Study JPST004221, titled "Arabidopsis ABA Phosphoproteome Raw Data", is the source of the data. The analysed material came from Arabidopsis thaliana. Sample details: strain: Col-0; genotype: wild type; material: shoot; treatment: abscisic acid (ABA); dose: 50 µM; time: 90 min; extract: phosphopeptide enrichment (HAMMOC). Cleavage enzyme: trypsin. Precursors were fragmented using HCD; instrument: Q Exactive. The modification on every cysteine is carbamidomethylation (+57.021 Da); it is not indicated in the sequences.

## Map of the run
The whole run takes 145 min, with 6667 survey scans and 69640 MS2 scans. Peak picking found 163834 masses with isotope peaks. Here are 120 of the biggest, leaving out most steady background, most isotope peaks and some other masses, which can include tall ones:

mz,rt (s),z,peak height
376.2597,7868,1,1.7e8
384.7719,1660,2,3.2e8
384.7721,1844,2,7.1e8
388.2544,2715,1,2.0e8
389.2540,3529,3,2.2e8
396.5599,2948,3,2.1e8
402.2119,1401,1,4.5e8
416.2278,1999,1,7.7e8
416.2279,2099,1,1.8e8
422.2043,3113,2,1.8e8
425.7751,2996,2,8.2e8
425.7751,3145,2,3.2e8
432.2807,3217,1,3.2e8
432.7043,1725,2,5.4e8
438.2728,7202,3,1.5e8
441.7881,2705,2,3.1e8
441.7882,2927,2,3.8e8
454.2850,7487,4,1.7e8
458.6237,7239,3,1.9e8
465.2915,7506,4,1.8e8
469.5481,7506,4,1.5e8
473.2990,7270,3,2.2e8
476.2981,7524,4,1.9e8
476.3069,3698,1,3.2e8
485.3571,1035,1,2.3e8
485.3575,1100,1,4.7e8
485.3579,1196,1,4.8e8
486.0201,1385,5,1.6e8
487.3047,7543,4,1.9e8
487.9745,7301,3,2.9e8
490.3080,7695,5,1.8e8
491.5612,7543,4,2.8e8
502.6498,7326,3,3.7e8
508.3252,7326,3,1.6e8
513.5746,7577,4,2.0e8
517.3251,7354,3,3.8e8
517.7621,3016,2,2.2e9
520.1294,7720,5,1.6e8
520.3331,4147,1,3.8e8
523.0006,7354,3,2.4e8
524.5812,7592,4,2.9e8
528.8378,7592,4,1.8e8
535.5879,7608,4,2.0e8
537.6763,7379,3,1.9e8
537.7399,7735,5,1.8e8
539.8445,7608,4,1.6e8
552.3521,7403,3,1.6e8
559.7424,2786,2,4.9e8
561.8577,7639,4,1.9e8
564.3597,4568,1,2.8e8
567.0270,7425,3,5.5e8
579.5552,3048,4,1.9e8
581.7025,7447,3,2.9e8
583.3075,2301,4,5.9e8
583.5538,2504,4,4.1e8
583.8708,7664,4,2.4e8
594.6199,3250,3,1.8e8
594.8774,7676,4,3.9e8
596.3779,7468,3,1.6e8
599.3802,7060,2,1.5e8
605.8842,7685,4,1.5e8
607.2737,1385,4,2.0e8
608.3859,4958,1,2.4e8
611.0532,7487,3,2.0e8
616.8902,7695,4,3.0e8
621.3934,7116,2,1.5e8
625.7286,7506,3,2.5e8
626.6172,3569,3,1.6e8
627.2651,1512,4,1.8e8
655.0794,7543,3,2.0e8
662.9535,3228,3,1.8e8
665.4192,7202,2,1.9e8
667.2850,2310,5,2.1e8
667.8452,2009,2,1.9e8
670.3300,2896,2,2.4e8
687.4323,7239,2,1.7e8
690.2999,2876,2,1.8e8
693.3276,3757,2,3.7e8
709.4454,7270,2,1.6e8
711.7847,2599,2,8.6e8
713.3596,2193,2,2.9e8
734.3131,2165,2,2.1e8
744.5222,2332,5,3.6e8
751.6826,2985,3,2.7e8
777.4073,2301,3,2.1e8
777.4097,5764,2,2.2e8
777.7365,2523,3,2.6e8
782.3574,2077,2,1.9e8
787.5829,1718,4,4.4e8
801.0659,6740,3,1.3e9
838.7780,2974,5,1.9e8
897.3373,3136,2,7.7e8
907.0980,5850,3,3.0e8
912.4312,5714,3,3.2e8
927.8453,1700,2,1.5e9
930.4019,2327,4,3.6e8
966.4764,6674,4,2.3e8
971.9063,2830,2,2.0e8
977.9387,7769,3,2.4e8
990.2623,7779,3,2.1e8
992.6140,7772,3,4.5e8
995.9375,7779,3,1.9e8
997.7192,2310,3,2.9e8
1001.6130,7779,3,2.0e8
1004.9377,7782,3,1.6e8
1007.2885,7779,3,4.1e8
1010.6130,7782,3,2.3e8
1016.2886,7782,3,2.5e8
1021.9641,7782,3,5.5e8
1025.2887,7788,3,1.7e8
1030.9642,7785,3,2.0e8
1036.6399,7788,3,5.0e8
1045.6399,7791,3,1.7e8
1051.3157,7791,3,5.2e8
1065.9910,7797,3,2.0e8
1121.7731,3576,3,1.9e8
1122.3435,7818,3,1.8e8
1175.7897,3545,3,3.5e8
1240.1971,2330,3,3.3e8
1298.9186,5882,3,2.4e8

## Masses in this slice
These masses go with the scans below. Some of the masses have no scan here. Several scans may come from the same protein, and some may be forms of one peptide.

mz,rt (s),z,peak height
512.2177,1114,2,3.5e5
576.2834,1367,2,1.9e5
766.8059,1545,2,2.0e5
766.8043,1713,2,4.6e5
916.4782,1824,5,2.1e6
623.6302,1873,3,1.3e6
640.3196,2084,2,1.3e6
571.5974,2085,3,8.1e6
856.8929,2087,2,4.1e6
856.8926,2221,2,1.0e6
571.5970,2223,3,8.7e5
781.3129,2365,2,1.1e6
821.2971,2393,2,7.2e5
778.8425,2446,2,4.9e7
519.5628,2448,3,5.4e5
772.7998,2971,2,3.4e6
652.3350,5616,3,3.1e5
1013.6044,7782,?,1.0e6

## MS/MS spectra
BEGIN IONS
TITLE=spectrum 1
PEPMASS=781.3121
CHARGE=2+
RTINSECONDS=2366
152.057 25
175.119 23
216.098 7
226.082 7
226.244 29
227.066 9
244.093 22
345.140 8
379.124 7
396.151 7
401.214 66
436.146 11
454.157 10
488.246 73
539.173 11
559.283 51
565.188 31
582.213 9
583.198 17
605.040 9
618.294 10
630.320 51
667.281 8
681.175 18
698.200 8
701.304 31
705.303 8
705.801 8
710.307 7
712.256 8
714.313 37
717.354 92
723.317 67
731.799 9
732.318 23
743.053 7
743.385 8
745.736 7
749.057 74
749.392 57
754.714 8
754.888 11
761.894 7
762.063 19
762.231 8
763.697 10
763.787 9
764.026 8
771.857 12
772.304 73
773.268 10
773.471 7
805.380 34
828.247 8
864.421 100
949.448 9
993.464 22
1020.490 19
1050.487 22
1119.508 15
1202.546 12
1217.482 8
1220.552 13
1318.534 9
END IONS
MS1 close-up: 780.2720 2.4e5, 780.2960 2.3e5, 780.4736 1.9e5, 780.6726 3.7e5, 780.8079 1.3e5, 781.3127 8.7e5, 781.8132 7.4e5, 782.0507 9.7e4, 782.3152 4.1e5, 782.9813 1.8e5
Matched peaks: 864.421 is y8, 717.354 is y7, 772.304 is precursor-H2O 2+, 488.246 is y4, 401.214 is y3, 559.283 is y5, 630.320 is y6, 175.119 is y1, 732.318 is precursor-H3PO4 2+, 244.093 is b2, 1050.487 is y10, 993.464 is y9, 681.175 is b6-NH3, 1119.508 is y11-H3PO4, 1220.552 is y12-H3PO4, 227.066 is b2-NH3, 1318.534 is y12, 1217.482 is y11, 828.247 is b7-NH3, 345.140 is b3, 698.200 is b6, 216.098 is a2, 226.082 is b2-H2O
Possible peptides: {"QDTS[Phospho]GEFSAASPER": "99%"}
From: Cellulose synthase A catalytic subunit 3 [UDP-forming] (CESA3, Q941L0)

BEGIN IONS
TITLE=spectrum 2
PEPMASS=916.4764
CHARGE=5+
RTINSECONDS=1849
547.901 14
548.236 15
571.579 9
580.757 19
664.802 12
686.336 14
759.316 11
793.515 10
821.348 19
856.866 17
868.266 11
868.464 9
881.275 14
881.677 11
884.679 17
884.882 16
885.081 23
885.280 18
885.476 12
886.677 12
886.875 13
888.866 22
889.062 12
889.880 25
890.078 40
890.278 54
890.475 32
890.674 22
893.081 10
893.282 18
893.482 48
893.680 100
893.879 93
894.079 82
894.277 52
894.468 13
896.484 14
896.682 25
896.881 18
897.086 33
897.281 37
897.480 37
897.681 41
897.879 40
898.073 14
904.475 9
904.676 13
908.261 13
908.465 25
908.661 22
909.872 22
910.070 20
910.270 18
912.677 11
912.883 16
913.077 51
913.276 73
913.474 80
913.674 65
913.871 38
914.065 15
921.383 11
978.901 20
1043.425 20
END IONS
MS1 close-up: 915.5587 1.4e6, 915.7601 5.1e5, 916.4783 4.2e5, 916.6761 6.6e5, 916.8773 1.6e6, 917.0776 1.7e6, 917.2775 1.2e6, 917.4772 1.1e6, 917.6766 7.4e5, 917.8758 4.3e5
Matched peaks: no assignments
Possible peptides: unidentified

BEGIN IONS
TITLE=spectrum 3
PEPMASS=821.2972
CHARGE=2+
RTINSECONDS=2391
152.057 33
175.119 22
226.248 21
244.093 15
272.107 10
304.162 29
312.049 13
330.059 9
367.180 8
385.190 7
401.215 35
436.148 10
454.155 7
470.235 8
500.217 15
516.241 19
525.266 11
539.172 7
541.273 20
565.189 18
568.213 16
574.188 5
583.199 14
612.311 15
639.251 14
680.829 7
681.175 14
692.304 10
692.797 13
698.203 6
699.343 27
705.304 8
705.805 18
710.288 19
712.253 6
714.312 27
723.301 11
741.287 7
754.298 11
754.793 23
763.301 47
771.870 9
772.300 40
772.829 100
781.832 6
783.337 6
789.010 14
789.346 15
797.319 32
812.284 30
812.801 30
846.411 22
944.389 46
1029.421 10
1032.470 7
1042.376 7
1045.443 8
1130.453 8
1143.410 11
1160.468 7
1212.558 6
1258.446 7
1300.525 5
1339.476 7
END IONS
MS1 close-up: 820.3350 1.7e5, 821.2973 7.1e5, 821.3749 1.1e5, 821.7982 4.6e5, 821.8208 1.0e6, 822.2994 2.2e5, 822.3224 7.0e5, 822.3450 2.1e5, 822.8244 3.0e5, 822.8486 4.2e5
Relative to scan 1, the neutral mass is about 79.97 Da heavier. The peaks in common include that scan's b2, b6, y1 and y3. Moved by the same mass: that scan's y4 to 568.213, y5 to 639.251, y6 to 710.288, y7 to 797.319, y8 to 944.389.
Matched peaks: 944.389 is y8, 772.300 is precursor-H3PO4 2+, 401.215 is y3, 797.319 is y7, 812.284 is precursor-H2O 2+, 304.162 is y2, 699.343 is y7-H3PO4, 175.119 is y1, 846.411 is y8-H3PO4, 541.273 is y5-H3PO4, 710.288 is y6, 568.213 is y4, 612.311 is y6-H3PO4, 244.093 is b2, 639.251 is y5, 681.175 is b6-NH3, 1143.410 is b11-H3PO4, 470.235 is y4-H3PO4, 1130.453 is y10, 1032.470 is y10-H3PO4, 698.203 is b6, 1300.525 is y12-H3PO4
Possible peptides: {"QDTS[Phospho]GEFSAAS[Phospho]PER": "50%", "QDT[Phospho]SGEFSAAS[Phospho]PER": "45%"}
From: Cellulose synthase A catalytic subunit 3 [UDP-forming] (CESA3, Q941L0)

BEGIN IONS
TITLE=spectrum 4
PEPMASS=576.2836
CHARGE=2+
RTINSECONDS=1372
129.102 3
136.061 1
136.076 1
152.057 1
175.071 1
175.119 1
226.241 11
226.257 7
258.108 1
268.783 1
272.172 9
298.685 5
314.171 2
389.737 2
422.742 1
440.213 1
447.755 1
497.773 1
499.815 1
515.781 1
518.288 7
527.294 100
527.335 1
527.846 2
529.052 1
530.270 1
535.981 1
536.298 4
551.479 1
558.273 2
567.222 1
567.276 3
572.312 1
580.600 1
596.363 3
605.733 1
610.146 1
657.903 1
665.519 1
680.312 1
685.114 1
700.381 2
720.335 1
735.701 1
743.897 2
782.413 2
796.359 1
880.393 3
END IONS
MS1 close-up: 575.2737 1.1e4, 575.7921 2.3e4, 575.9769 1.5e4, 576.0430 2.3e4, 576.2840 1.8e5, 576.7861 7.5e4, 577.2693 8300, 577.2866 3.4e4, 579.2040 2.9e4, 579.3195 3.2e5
Matched peaks: no assignments
Possible peptides: unidentified

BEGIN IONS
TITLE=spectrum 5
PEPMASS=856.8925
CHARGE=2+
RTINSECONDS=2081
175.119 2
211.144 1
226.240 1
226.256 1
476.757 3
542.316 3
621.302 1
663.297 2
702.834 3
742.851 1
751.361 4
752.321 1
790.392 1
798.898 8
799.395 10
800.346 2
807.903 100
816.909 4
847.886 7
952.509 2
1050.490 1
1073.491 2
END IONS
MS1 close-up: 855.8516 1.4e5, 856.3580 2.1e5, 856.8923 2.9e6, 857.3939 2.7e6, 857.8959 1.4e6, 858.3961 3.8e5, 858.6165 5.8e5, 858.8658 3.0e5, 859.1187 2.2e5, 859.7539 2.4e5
Matched peaks: 807.903 is precursor-H3PO4 2+, 847.886 is precursor-H2O 2+, 751.361 is y13-H3PO4 2+, 542.316 is y4, 702.834 is y12-H3PO4 2+, 476.757 is y8-H3PO4 2+, 175.119 is y1, 663.297 is b6, 800.346 is y13 2+, 1073.491 is b10-H3PO4, 952.509 is y8-H3PO4, 1050.490 is y8, 211.144 is b2, 621.302 is y11-H3PO4 2+
Possible peptides: {"LPYSSDVNQS[Phospho]PNRR": "90%"}
From: Cellulose synthase A catalytic subunit 3 [UDP-forming] (CESA3, Q941L0)

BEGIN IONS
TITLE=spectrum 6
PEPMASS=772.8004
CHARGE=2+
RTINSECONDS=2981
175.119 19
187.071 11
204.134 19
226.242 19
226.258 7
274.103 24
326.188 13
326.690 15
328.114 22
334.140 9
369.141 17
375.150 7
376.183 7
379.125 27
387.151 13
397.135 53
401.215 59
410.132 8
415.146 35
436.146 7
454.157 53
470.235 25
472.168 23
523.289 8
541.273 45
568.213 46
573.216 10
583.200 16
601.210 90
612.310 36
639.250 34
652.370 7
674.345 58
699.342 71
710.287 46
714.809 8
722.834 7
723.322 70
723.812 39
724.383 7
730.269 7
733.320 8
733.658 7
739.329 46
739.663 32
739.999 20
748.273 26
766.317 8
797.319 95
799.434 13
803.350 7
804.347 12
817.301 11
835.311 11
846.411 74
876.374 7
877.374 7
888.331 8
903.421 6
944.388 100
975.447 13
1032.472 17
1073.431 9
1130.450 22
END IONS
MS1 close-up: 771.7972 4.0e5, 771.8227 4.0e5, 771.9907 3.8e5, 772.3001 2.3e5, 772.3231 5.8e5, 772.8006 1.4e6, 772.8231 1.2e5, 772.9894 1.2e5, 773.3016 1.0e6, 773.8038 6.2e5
Against scan 1, this peptide measures about 17.02 Da lighter. Shared peaks include that scan's y1 and y3. Moved by the same mass: scan 1's b3 to 328.114.
Matched peaks: 944.388 is y8, 797.319 is y7, 601.210 is b6, 846.411 is y8-H3PO4, 699.342 is y7-H3PO4, 401.215 is y3, 397.135 is b4-H2O, 454.157 is b5-H2O, 568.213 is y4, 710.287 is y6, 541.273 is y5-H3PO4, 723.812 is precursor-H3PO4 2+, 612.310 is y6-H3PO4, 415.146 is b4, 639.250 is y5, 748.273 is b7, 470.235 is y4-H3PO4, 274.103 is internal-SGE, 472.168 is b5, 328.114 is b3, 1130.450 is y10, 175.119 is y1, 1032.472 is y10-H3PO4, 583.200 is b6-H2O, 387.151 is a4, 975.447 is y9-H3PO4, 817.301 is b8-H2O, 835.311 is b8, 187.071 is internal-GE, 573.216 is a6, 334.140 is internal-GEF, 1073.431 is y9, 888.331 is b9-H2O, 375.150 is internal-TSGE, 730.269 is b7-H2O
Possible peptides: {"[Gln->pyro-Glu]-QDTSGEFSAAS[Phospho]PER": "99%"}
From: Cellulose synthase A catalytic subunit 3 [UDP-forming] (CESA3, Q941L0)

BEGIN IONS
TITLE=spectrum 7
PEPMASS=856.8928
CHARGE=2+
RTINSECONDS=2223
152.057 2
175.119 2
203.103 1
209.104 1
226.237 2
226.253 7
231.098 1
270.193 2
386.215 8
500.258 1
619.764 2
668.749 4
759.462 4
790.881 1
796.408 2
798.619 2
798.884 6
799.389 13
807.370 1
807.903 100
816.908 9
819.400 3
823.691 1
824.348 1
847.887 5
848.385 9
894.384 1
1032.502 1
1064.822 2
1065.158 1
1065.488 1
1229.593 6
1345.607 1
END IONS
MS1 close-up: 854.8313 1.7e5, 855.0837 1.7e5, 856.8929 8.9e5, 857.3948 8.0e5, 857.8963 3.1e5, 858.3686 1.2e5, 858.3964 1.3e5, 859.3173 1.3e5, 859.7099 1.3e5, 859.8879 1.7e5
Matched peaks: 807.903 is precursor-H3PO4 2+, 848.385 is precursor-NH3 2+, 386.215 is y3, 1229.593 is b11-H3PO4, 847.887 is precursor-H2O 2+, 819.400 is b7, 175.119 is y1, 796.408 is y7-H3PO4, 270.193 is b2, 894.384 is y7, 1032.502 is b9, 1345.607 is y12-H3PO4
Possible peptides: {"RLPYSSDVNQS[Phospho]PNR": "90%"}
From: Cellulose synthase A catalytic subunit 3 [UDP-forming] (CESA3, Q941L0)

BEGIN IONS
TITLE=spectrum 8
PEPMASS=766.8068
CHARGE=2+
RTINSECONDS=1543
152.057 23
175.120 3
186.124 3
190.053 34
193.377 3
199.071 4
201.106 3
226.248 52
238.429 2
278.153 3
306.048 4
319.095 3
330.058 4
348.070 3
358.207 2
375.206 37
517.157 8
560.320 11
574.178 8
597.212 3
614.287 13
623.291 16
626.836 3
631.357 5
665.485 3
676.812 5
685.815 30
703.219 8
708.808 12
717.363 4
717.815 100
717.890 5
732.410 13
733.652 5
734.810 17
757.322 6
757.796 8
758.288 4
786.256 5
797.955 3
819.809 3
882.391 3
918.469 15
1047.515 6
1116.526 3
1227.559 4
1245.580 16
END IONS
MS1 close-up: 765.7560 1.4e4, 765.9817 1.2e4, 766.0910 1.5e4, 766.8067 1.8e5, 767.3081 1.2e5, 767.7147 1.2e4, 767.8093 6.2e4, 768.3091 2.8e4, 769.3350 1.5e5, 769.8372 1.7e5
Matched peaks: 717.815 is precursor-H3PO4 2+, 375.206 is y3, 190.053 is b1, 623.291 is y12-H3PO4 2+, 1245.580 is y12-H3PO4, 918.469 is y9, 732.410 is y7, 560.320 is y5, 574.178 is b5-H3PO4, 703.219 is b6-H3PO4, 757.796 is precursor-H2O 2+, 517.157 is b4-H3PO4, 1047.515 is y10, 631.357 is y6, 758.288 is precursor-NH3 2+, 186.124 is internal-GK, 1116.526 is y11-H3PO4, 319.095 is b2, 278.153 is y2, 358.207 is internal-TAGK
Possible peptides: {"[Acetyl]-M[Oxidation]ES[Phospho]EGETAGKPMK": "99%"}
From: Cellulose synthase A catalytic subunit 3 [UDP-forming] (CESA3, Q941L0)

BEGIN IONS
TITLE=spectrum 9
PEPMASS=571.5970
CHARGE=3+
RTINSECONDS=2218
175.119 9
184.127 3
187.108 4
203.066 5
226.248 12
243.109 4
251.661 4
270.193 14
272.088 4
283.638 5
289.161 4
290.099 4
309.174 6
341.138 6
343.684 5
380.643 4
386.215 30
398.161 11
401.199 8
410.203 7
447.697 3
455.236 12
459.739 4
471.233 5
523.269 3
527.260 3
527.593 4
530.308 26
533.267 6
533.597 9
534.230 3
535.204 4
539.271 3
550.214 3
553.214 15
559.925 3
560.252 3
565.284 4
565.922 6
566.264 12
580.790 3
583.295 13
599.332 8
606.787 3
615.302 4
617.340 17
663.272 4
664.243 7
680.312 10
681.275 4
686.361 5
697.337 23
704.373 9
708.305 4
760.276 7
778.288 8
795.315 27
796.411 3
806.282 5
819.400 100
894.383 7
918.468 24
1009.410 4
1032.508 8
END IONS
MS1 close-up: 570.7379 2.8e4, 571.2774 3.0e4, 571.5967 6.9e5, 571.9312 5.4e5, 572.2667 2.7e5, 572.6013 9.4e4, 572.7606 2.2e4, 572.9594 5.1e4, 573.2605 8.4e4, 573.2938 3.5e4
Same neutral mass as scan 7, in a different charge state and at about the same time. Shared peaks include that scan's b2, b7, b9, y1, y3 and y7.
Matched peaks: 819.400 is b7, 386.215 is y3, 795.315 is y6, 530.308 is b4, 918.468 is b8, 697.337 is y6-H3PO4, 617.340 is b5, 553.214 is y4, 270.193 is b2, 583.295 is y5-H3PO4, 455.236 is y4-H3PO4, 398.161 is y6 2+, 175.119 is y1, 704.373 is b6, 1032.508 is b9, 599.332 is b5-H2O, 778.288 is y6-NH3, 401.199 is b7-H2O 2+, 410.203 is b7 2+, 894.383 is y7, 664.243 is y5-NH3, 565.922 is precursor-NH3 3+, 341.138 is y5 2+, 309.174 is b5 2+, 203.066 is internal-SD, 686.361 is b6-H2O, 343.684 is b6-H2O 2+, 535.204 is y4-H2O, 615.302 is b11-H3PO4 2+, 289.161 is y2, 1009.410 is y8, 681.275 is y5, 290.099 is internal-SSD, 243.109 is internal-NQ, 459.739 is b8 2+, 272.088 is internal-SSD-H2O, 184.127 is b3 2+, 580.790 is b10 2+, 796.411 is y7-H3PO4, 447.697 is y7 2+, 550.214 is internal-PYSSD
Possible peptides: {"RLPYSSDVNQS[Phospho]PNR": "99%"}
From: Cellulose synthase A catalytic subunit 3 [UDP-forming] (CESA3, Q941L0)

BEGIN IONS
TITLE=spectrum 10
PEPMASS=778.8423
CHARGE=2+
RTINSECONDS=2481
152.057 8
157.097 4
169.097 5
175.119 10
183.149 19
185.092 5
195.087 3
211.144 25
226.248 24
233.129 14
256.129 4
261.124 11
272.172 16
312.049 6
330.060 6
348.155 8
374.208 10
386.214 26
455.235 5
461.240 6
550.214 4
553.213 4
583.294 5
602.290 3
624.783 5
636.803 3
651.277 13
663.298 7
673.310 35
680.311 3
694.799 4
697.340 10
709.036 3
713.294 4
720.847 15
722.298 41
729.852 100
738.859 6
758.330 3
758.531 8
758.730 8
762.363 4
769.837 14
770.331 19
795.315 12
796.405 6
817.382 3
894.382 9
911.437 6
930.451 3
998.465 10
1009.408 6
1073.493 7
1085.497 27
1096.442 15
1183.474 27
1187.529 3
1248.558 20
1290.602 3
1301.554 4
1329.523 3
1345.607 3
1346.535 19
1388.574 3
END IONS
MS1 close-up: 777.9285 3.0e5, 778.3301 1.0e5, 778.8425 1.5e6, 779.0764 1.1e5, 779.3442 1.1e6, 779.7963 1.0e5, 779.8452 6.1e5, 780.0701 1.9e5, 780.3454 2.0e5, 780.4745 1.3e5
Relative to scan 9, this peptide measures about 156.10 Da lighter. The peaks in common include that scan's y1, y3, y4, y6, y7 and y8. Moved by the same mass: that scan's b4 to 374.208 (b3 here), b5 to 461.240 (b4 here), b7 to 663.298 (b6 here), b8 to 762.363 (b7 here).
Matched peaks: 729.852 is precursor-H3PO4 2+, 722.298 is y12 2+, 673.310 is y12-H3PO4 2+, 1183.474 is y10, 1085.497 is y10-H3PO4, 386.214 is y3, 211.144 is b2, 1248.558 is y11-H3PO4, 1346.535 is y11, 770.331 is precursor-NH3 2+, 183.149 is a2, 1096.442 is y9, 233.129 is internal-PY-CO, 769.837 is precursor-H2O 2+, 795.315 is y6, 261.124 is internal-PY, 374.208 is b3, 697.340 is y6-H3PO4, 998.465 is y9-H3PO4, 175.119 is y1, 894.382 is y7, 348.155 is internal-PYS, 663.298 is b6, 1073.493 is b10-H3PO4, 796.405 is y7-H3PO4, 911.437 is y8-H3PO4, 1009.408 is y8, 461.240 is b4, 624.783 is y11-H3PO4 2+, 455.235 is y4-H3PO4, 583.294 is y5-H3PO4, 553.213 is y4, 713.294 is y12-H2O 2+, 550.214 is internal-PYSSD, 762.363 is b7, 1345.607 is y12-H3PO4
Possible peptides: {"LPYSSDVNQS[Phospho]PNR": "99%"}
From: Cellulose synthase A catalytic subunit 3 [UDP-forming] (CESA3, Q941L0)

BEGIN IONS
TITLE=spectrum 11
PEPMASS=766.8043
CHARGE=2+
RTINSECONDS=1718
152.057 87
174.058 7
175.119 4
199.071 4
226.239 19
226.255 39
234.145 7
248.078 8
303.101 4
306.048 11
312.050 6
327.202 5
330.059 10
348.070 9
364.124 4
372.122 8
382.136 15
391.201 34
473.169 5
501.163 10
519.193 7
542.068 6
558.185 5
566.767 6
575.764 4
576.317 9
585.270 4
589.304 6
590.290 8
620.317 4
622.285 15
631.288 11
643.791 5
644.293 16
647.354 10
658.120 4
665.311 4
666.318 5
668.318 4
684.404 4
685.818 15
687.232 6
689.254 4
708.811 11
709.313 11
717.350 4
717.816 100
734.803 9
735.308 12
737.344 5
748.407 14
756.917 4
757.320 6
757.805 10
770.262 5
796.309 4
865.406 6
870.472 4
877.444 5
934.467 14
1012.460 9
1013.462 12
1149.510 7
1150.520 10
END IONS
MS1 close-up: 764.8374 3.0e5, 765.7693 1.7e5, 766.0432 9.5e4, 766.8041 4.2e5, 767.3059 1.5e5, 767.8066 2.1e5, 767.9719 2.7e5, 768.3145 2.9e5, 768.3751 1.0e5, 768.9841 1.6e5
Matched peaks: 717.816 is precursor-H3PO4 2+, 391.201 is y3, 748.407 is y7, 934.467 is y9, 735.308 is precursor-CH4SO 2+ M+1, 631.288 is y12-H3PO4 2+, 757.805 is precursor-H2O 2+, 647.354 is y6, 501.163 is b4-H3PO4, 576.317 is y5, 734.803 is precursor-CH4SO 2+, 372.122 is b3-H3PO4, 174.058 is b1, 566.767 is y11-H3PO4 2+, 687.232 is b6-H3PO4, 327.202 is y3-CH4SO, 877.444 is y8, 558.185 is b5-H3PO4, 870.472 is y9-CH4SO, 303.101 is b2, 684.404 is y7-CH4SO
Possible peptides: {"[Acetyl]-MES[Phospho]EGETAGKPM[Oxidation]K": "99%"}
From: Cellulose synthase A catalytic subunit 3 [UDP-forming] (CESA3, Q941L0)

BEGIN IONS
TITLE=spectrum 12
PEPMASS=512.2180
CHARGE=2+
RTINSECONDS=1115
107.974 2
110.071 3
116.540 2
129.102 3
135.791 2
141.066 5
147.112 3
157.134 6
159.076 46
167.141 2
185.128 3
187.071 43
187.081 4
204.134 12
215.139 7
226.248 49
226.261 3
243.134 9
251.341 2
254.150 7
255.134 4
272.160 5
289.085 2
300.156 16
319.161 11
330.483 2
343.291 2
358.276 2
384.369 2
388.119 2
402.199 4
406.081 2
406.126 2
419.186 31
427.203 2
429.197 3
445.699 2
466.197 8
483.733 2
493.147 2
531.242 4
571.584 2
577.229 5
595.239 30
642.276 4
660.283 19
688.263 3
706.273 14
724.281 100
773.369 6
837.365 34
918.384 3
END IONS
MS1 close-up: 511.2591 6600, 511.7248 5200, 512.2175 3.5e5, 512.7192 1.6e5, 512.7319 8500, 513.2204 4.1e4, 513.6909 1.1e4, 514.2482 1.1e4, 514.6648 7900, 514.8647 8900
Matched peaks: 724.281 is y6, 159.076 is a2, 187.071 is b2, 837.365 is y7, 419.186 is y7 2+, 595.239 is y5, 660.283 is y6-CH4SO, 300.156 is b3, 706.273 is y6-H2O, 204.134 is y2, 319.161 is y3, 243.134 is internal-IE, 466.197 is y4, 215.139 is internal-IE-CO, 157.134 is internal-AI-CO, 773.369 is y7-CH4SO, 272.160 is a3, 577.229 is y5-H2O, 402.199 is y4-CH4SO, 531.242 is y5-CH4SO, 129.102 is y1-H2O, 185.128 is internal-AI, 429.197 is b4, 147.112 is y1, 388.119 is internal-EEM[Oxidation]-H2O, 445.699 is y8-H2O 2+, 406.126 is internal-EEM[Oxidation]
Possible peptides: {"DAIEEM[Oxidation]N[Deamidated]GK": "99%"}
From: Glycine-rich RNA-binding protein 8 (RBG8, Q03251)

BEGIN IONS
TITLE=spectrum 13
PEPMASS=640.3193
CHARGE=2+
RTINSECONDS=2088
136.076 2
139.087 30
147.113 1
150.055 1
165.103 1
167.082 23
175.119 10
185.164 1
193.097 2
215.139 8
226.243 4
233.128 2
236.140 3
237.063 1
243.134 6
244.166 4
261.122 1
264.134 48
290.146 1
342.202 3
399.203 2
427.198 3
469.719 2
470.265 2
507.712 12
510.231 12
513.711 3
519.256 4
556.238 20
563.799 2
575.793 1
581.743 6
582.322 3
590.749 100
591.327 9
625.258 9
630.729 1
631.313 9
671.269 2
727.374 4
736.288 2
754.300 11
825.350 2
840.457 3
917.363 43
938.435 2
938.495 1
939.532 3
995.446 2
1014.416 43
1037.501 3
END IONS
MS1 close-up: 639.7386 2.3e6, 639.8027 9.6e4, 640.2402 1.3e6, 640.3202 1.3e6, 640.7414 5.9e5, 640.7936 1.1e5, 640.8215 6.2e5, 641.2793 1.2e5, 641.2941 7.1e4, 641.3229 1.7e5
Matched peaks: 510.231 is b8-NH3 2+, 631.313 is precursor-H2O 2+, 591.327 is precursor-H3PO4 2+, 215.139 is a2, 243.134 is b2, 244.166 is y2, 519.256 is y8 2+, 727.374 is y6-H3PO4, 840.457 is y7-H3PO4, 939.532 is y8-H3PO4, 342.202 is b3, 1037.501 is y8, 938.435 is y7, 825.350 is y6, 469.719 is y7 2+, 470.265 is y8-H3PO4 2+, 938.495 is b8-H3PO4, 147.113 is y1, 575.793 is y9 2+
Possible peptides: {"EIVIEERS[Phospho]PK": "99%"}
From: Methylthioribose-1-phosphate isomerase (At2g05830, Q9ZUG4)

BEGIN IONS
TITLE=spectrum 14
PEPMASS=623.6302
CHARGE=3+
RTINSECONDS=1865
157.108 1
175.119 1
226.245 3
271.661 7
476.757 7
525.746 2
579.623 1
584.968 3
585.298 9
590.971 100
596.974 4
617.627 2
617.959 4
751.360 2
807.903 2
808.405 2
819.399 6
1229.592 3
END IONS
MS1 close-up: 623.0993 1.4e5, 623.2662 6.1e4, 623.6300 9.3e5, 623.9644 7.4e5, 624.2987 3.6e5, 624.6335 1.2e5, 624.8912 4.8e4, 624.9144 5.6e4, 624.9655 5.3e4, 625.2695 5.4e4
Compared with scan 9, the neutral mass is about 156.10 Da heavier. Recurring here: that scan's b7 and y1. Moved by the same mass, divided by the ion's charge: scan 9's y7 2+ to 525.746 (y8 2+ here).
Matched peaks: 590.971 is precursor-H3PO4 3+, 271.661 is y4 2+, 476.757 is y8-H3PO4 2+, 819.399 is b7, 617.959 is precursor-NH3 3+, 1229.592 is b11-H3PO4, 808.405 is y14-H3PO4 2+ M+1, 525.746 is y8 2+, 617.627 is precursor-H2O 3+, 751.360 is y13-H3PO4 2+, 807.903 is y14-H3PO4 2+, 175.119 is y1, 157.108 is y1-H2O
Possible peptides: {"RLPYSSDVNQS[Phospho]PNRR": "90%"}
From: Cellulose synthase A catalytic subunit 3 [UDP-forming] (CESA3, Q941L0)

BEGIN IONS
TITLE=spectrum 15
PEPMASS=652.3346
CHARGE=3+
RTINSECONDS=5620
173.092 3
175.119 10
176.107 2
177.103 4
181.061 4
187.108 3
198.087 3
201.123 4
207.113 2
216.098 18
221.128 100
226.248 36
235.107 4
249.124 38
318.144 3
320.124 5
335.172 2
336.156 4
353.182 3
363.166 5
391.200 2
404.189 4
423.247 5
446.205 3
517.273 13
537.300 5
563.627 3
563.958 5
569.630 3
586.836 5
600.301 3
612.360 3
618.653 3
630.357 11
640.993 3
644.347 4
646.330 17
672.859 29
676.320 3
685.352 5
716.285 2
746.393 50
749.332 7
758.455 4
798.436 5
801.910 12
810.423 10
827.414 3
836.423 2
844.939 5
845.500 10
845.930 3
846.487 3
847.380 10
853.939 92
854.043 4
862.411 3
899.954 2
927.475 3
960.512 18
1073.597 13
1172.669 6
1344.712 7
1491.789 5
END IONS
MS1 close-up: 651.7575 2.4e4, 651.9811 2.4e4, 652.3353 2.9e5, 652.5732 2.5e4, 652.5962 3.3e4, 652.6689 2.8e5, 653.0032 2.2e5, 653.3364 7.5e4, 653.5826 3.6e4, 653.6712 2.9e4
Matched peaks: 221.128 is a2, 853.939 is y15 2+, 746.393 is y13 2+, 249.124 is b2, 672.859 is y12 2+, 216.098 is internal-SQ, 960.512 is y8, 646.330 is precursor-H2O 3+, 1073.597 is y9, 517.273 is y4, 801.910 is y14-NH3 2+, 630.357 is y5, 810.423 is y14 2+, 175.119 is y1, 1344.712 is y12, 1172.669 is y10, 1491.789 is y13, 844.939 is y15-H2O 2+, 537.300 is y9 2+, 586.836 is y10 2+, 423.247 is y7 2+, 320.124 is internal-FGD, 363.166 is internal-FSQ, 404.189 is y3, 644.347 is y11 2+, 235.107 is internal-FS, 336.156 is b3, 758.455 is y6, 927.475 is y16 2+, 618.653 is y16 3+, 569.630 is y15 3+, 318.144 is b3-H2O, 446.205 is b4-H2O, 198.087 is internal-SQ-H2O, 207.113 is internal-FS-CO
Possible peptides: {"TFSQFGDVIDSKIINDR": "99%"}
From: Glycine-rich RNA-binding protein 8 (RBG8, Q03251)

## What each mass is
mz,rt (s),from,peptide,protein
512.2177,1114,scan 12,DAIEEM[Oxidation]N[Deamidated]GK,RBG8
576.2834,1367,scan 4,no label,-
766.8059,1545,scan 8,[Acetyl]-M[Oxidation]ES[Phospho]EGETAGKPMK,CESA3
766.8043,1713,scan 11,[Acetyl]-MES[Phospho]EGETAGKPM[Oxidation]K,CESA3
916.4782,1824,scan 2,no label,-
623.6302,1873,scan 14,RLPYSSDVNQS[Phospho]PNRR,CESA3
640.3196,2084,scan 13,EIVIEERS[Phospho]PK,At2g05830
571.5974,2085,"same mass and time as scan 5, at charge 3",LPYSSDVNQS[Phospho]PNRR,CESA3
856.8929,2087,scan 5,LPYSSDVNQS[Phospho]PNRR,CESA3
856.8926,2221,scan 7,RLPYSSDVNQS[Phospho]PNR,CESA3
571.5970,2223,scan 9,RLPYSSDVNQS[Phospho]PNR,CESA3
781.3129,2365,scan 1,QDTS[Phospho]GEFSAASPER,CESA3
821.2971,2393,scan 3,QDTS[Phospho]GEFSAAS[Phospho]PER (site uncertain),CESA3
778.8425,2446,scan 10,LPYSSDVNQS[Phospho]PNR,CESA3
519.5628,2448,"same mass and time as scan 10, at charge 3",LPYSSDVNQS[Phospho]PNR,CESA3
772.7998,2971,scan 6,[Gln->pyro-Glu]-QDTSGEFSAAS[Phospho]PER,CESA3
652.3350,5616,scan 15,TFSQFGDVIDSKIINDR,RBG8
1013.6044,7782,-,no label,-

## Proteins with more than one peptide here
- Scans 1, 3, 5, 6, 7, 8, 9, 10, 11 and 14: 6 peptides of Cellulose synthase A catalytic subunit 3 [UDP-forming] (CESA3, Q941L0). These scans cover residues 1-13, 141-154 and 166-180 of its 1065 residues.
- Scans 12 and 15: 2 peptides of Glycine-rich RNA-binding protein 8 (RBG8, Q03251). These scans cover residues 25-41 and 62-70 of its 169 residues.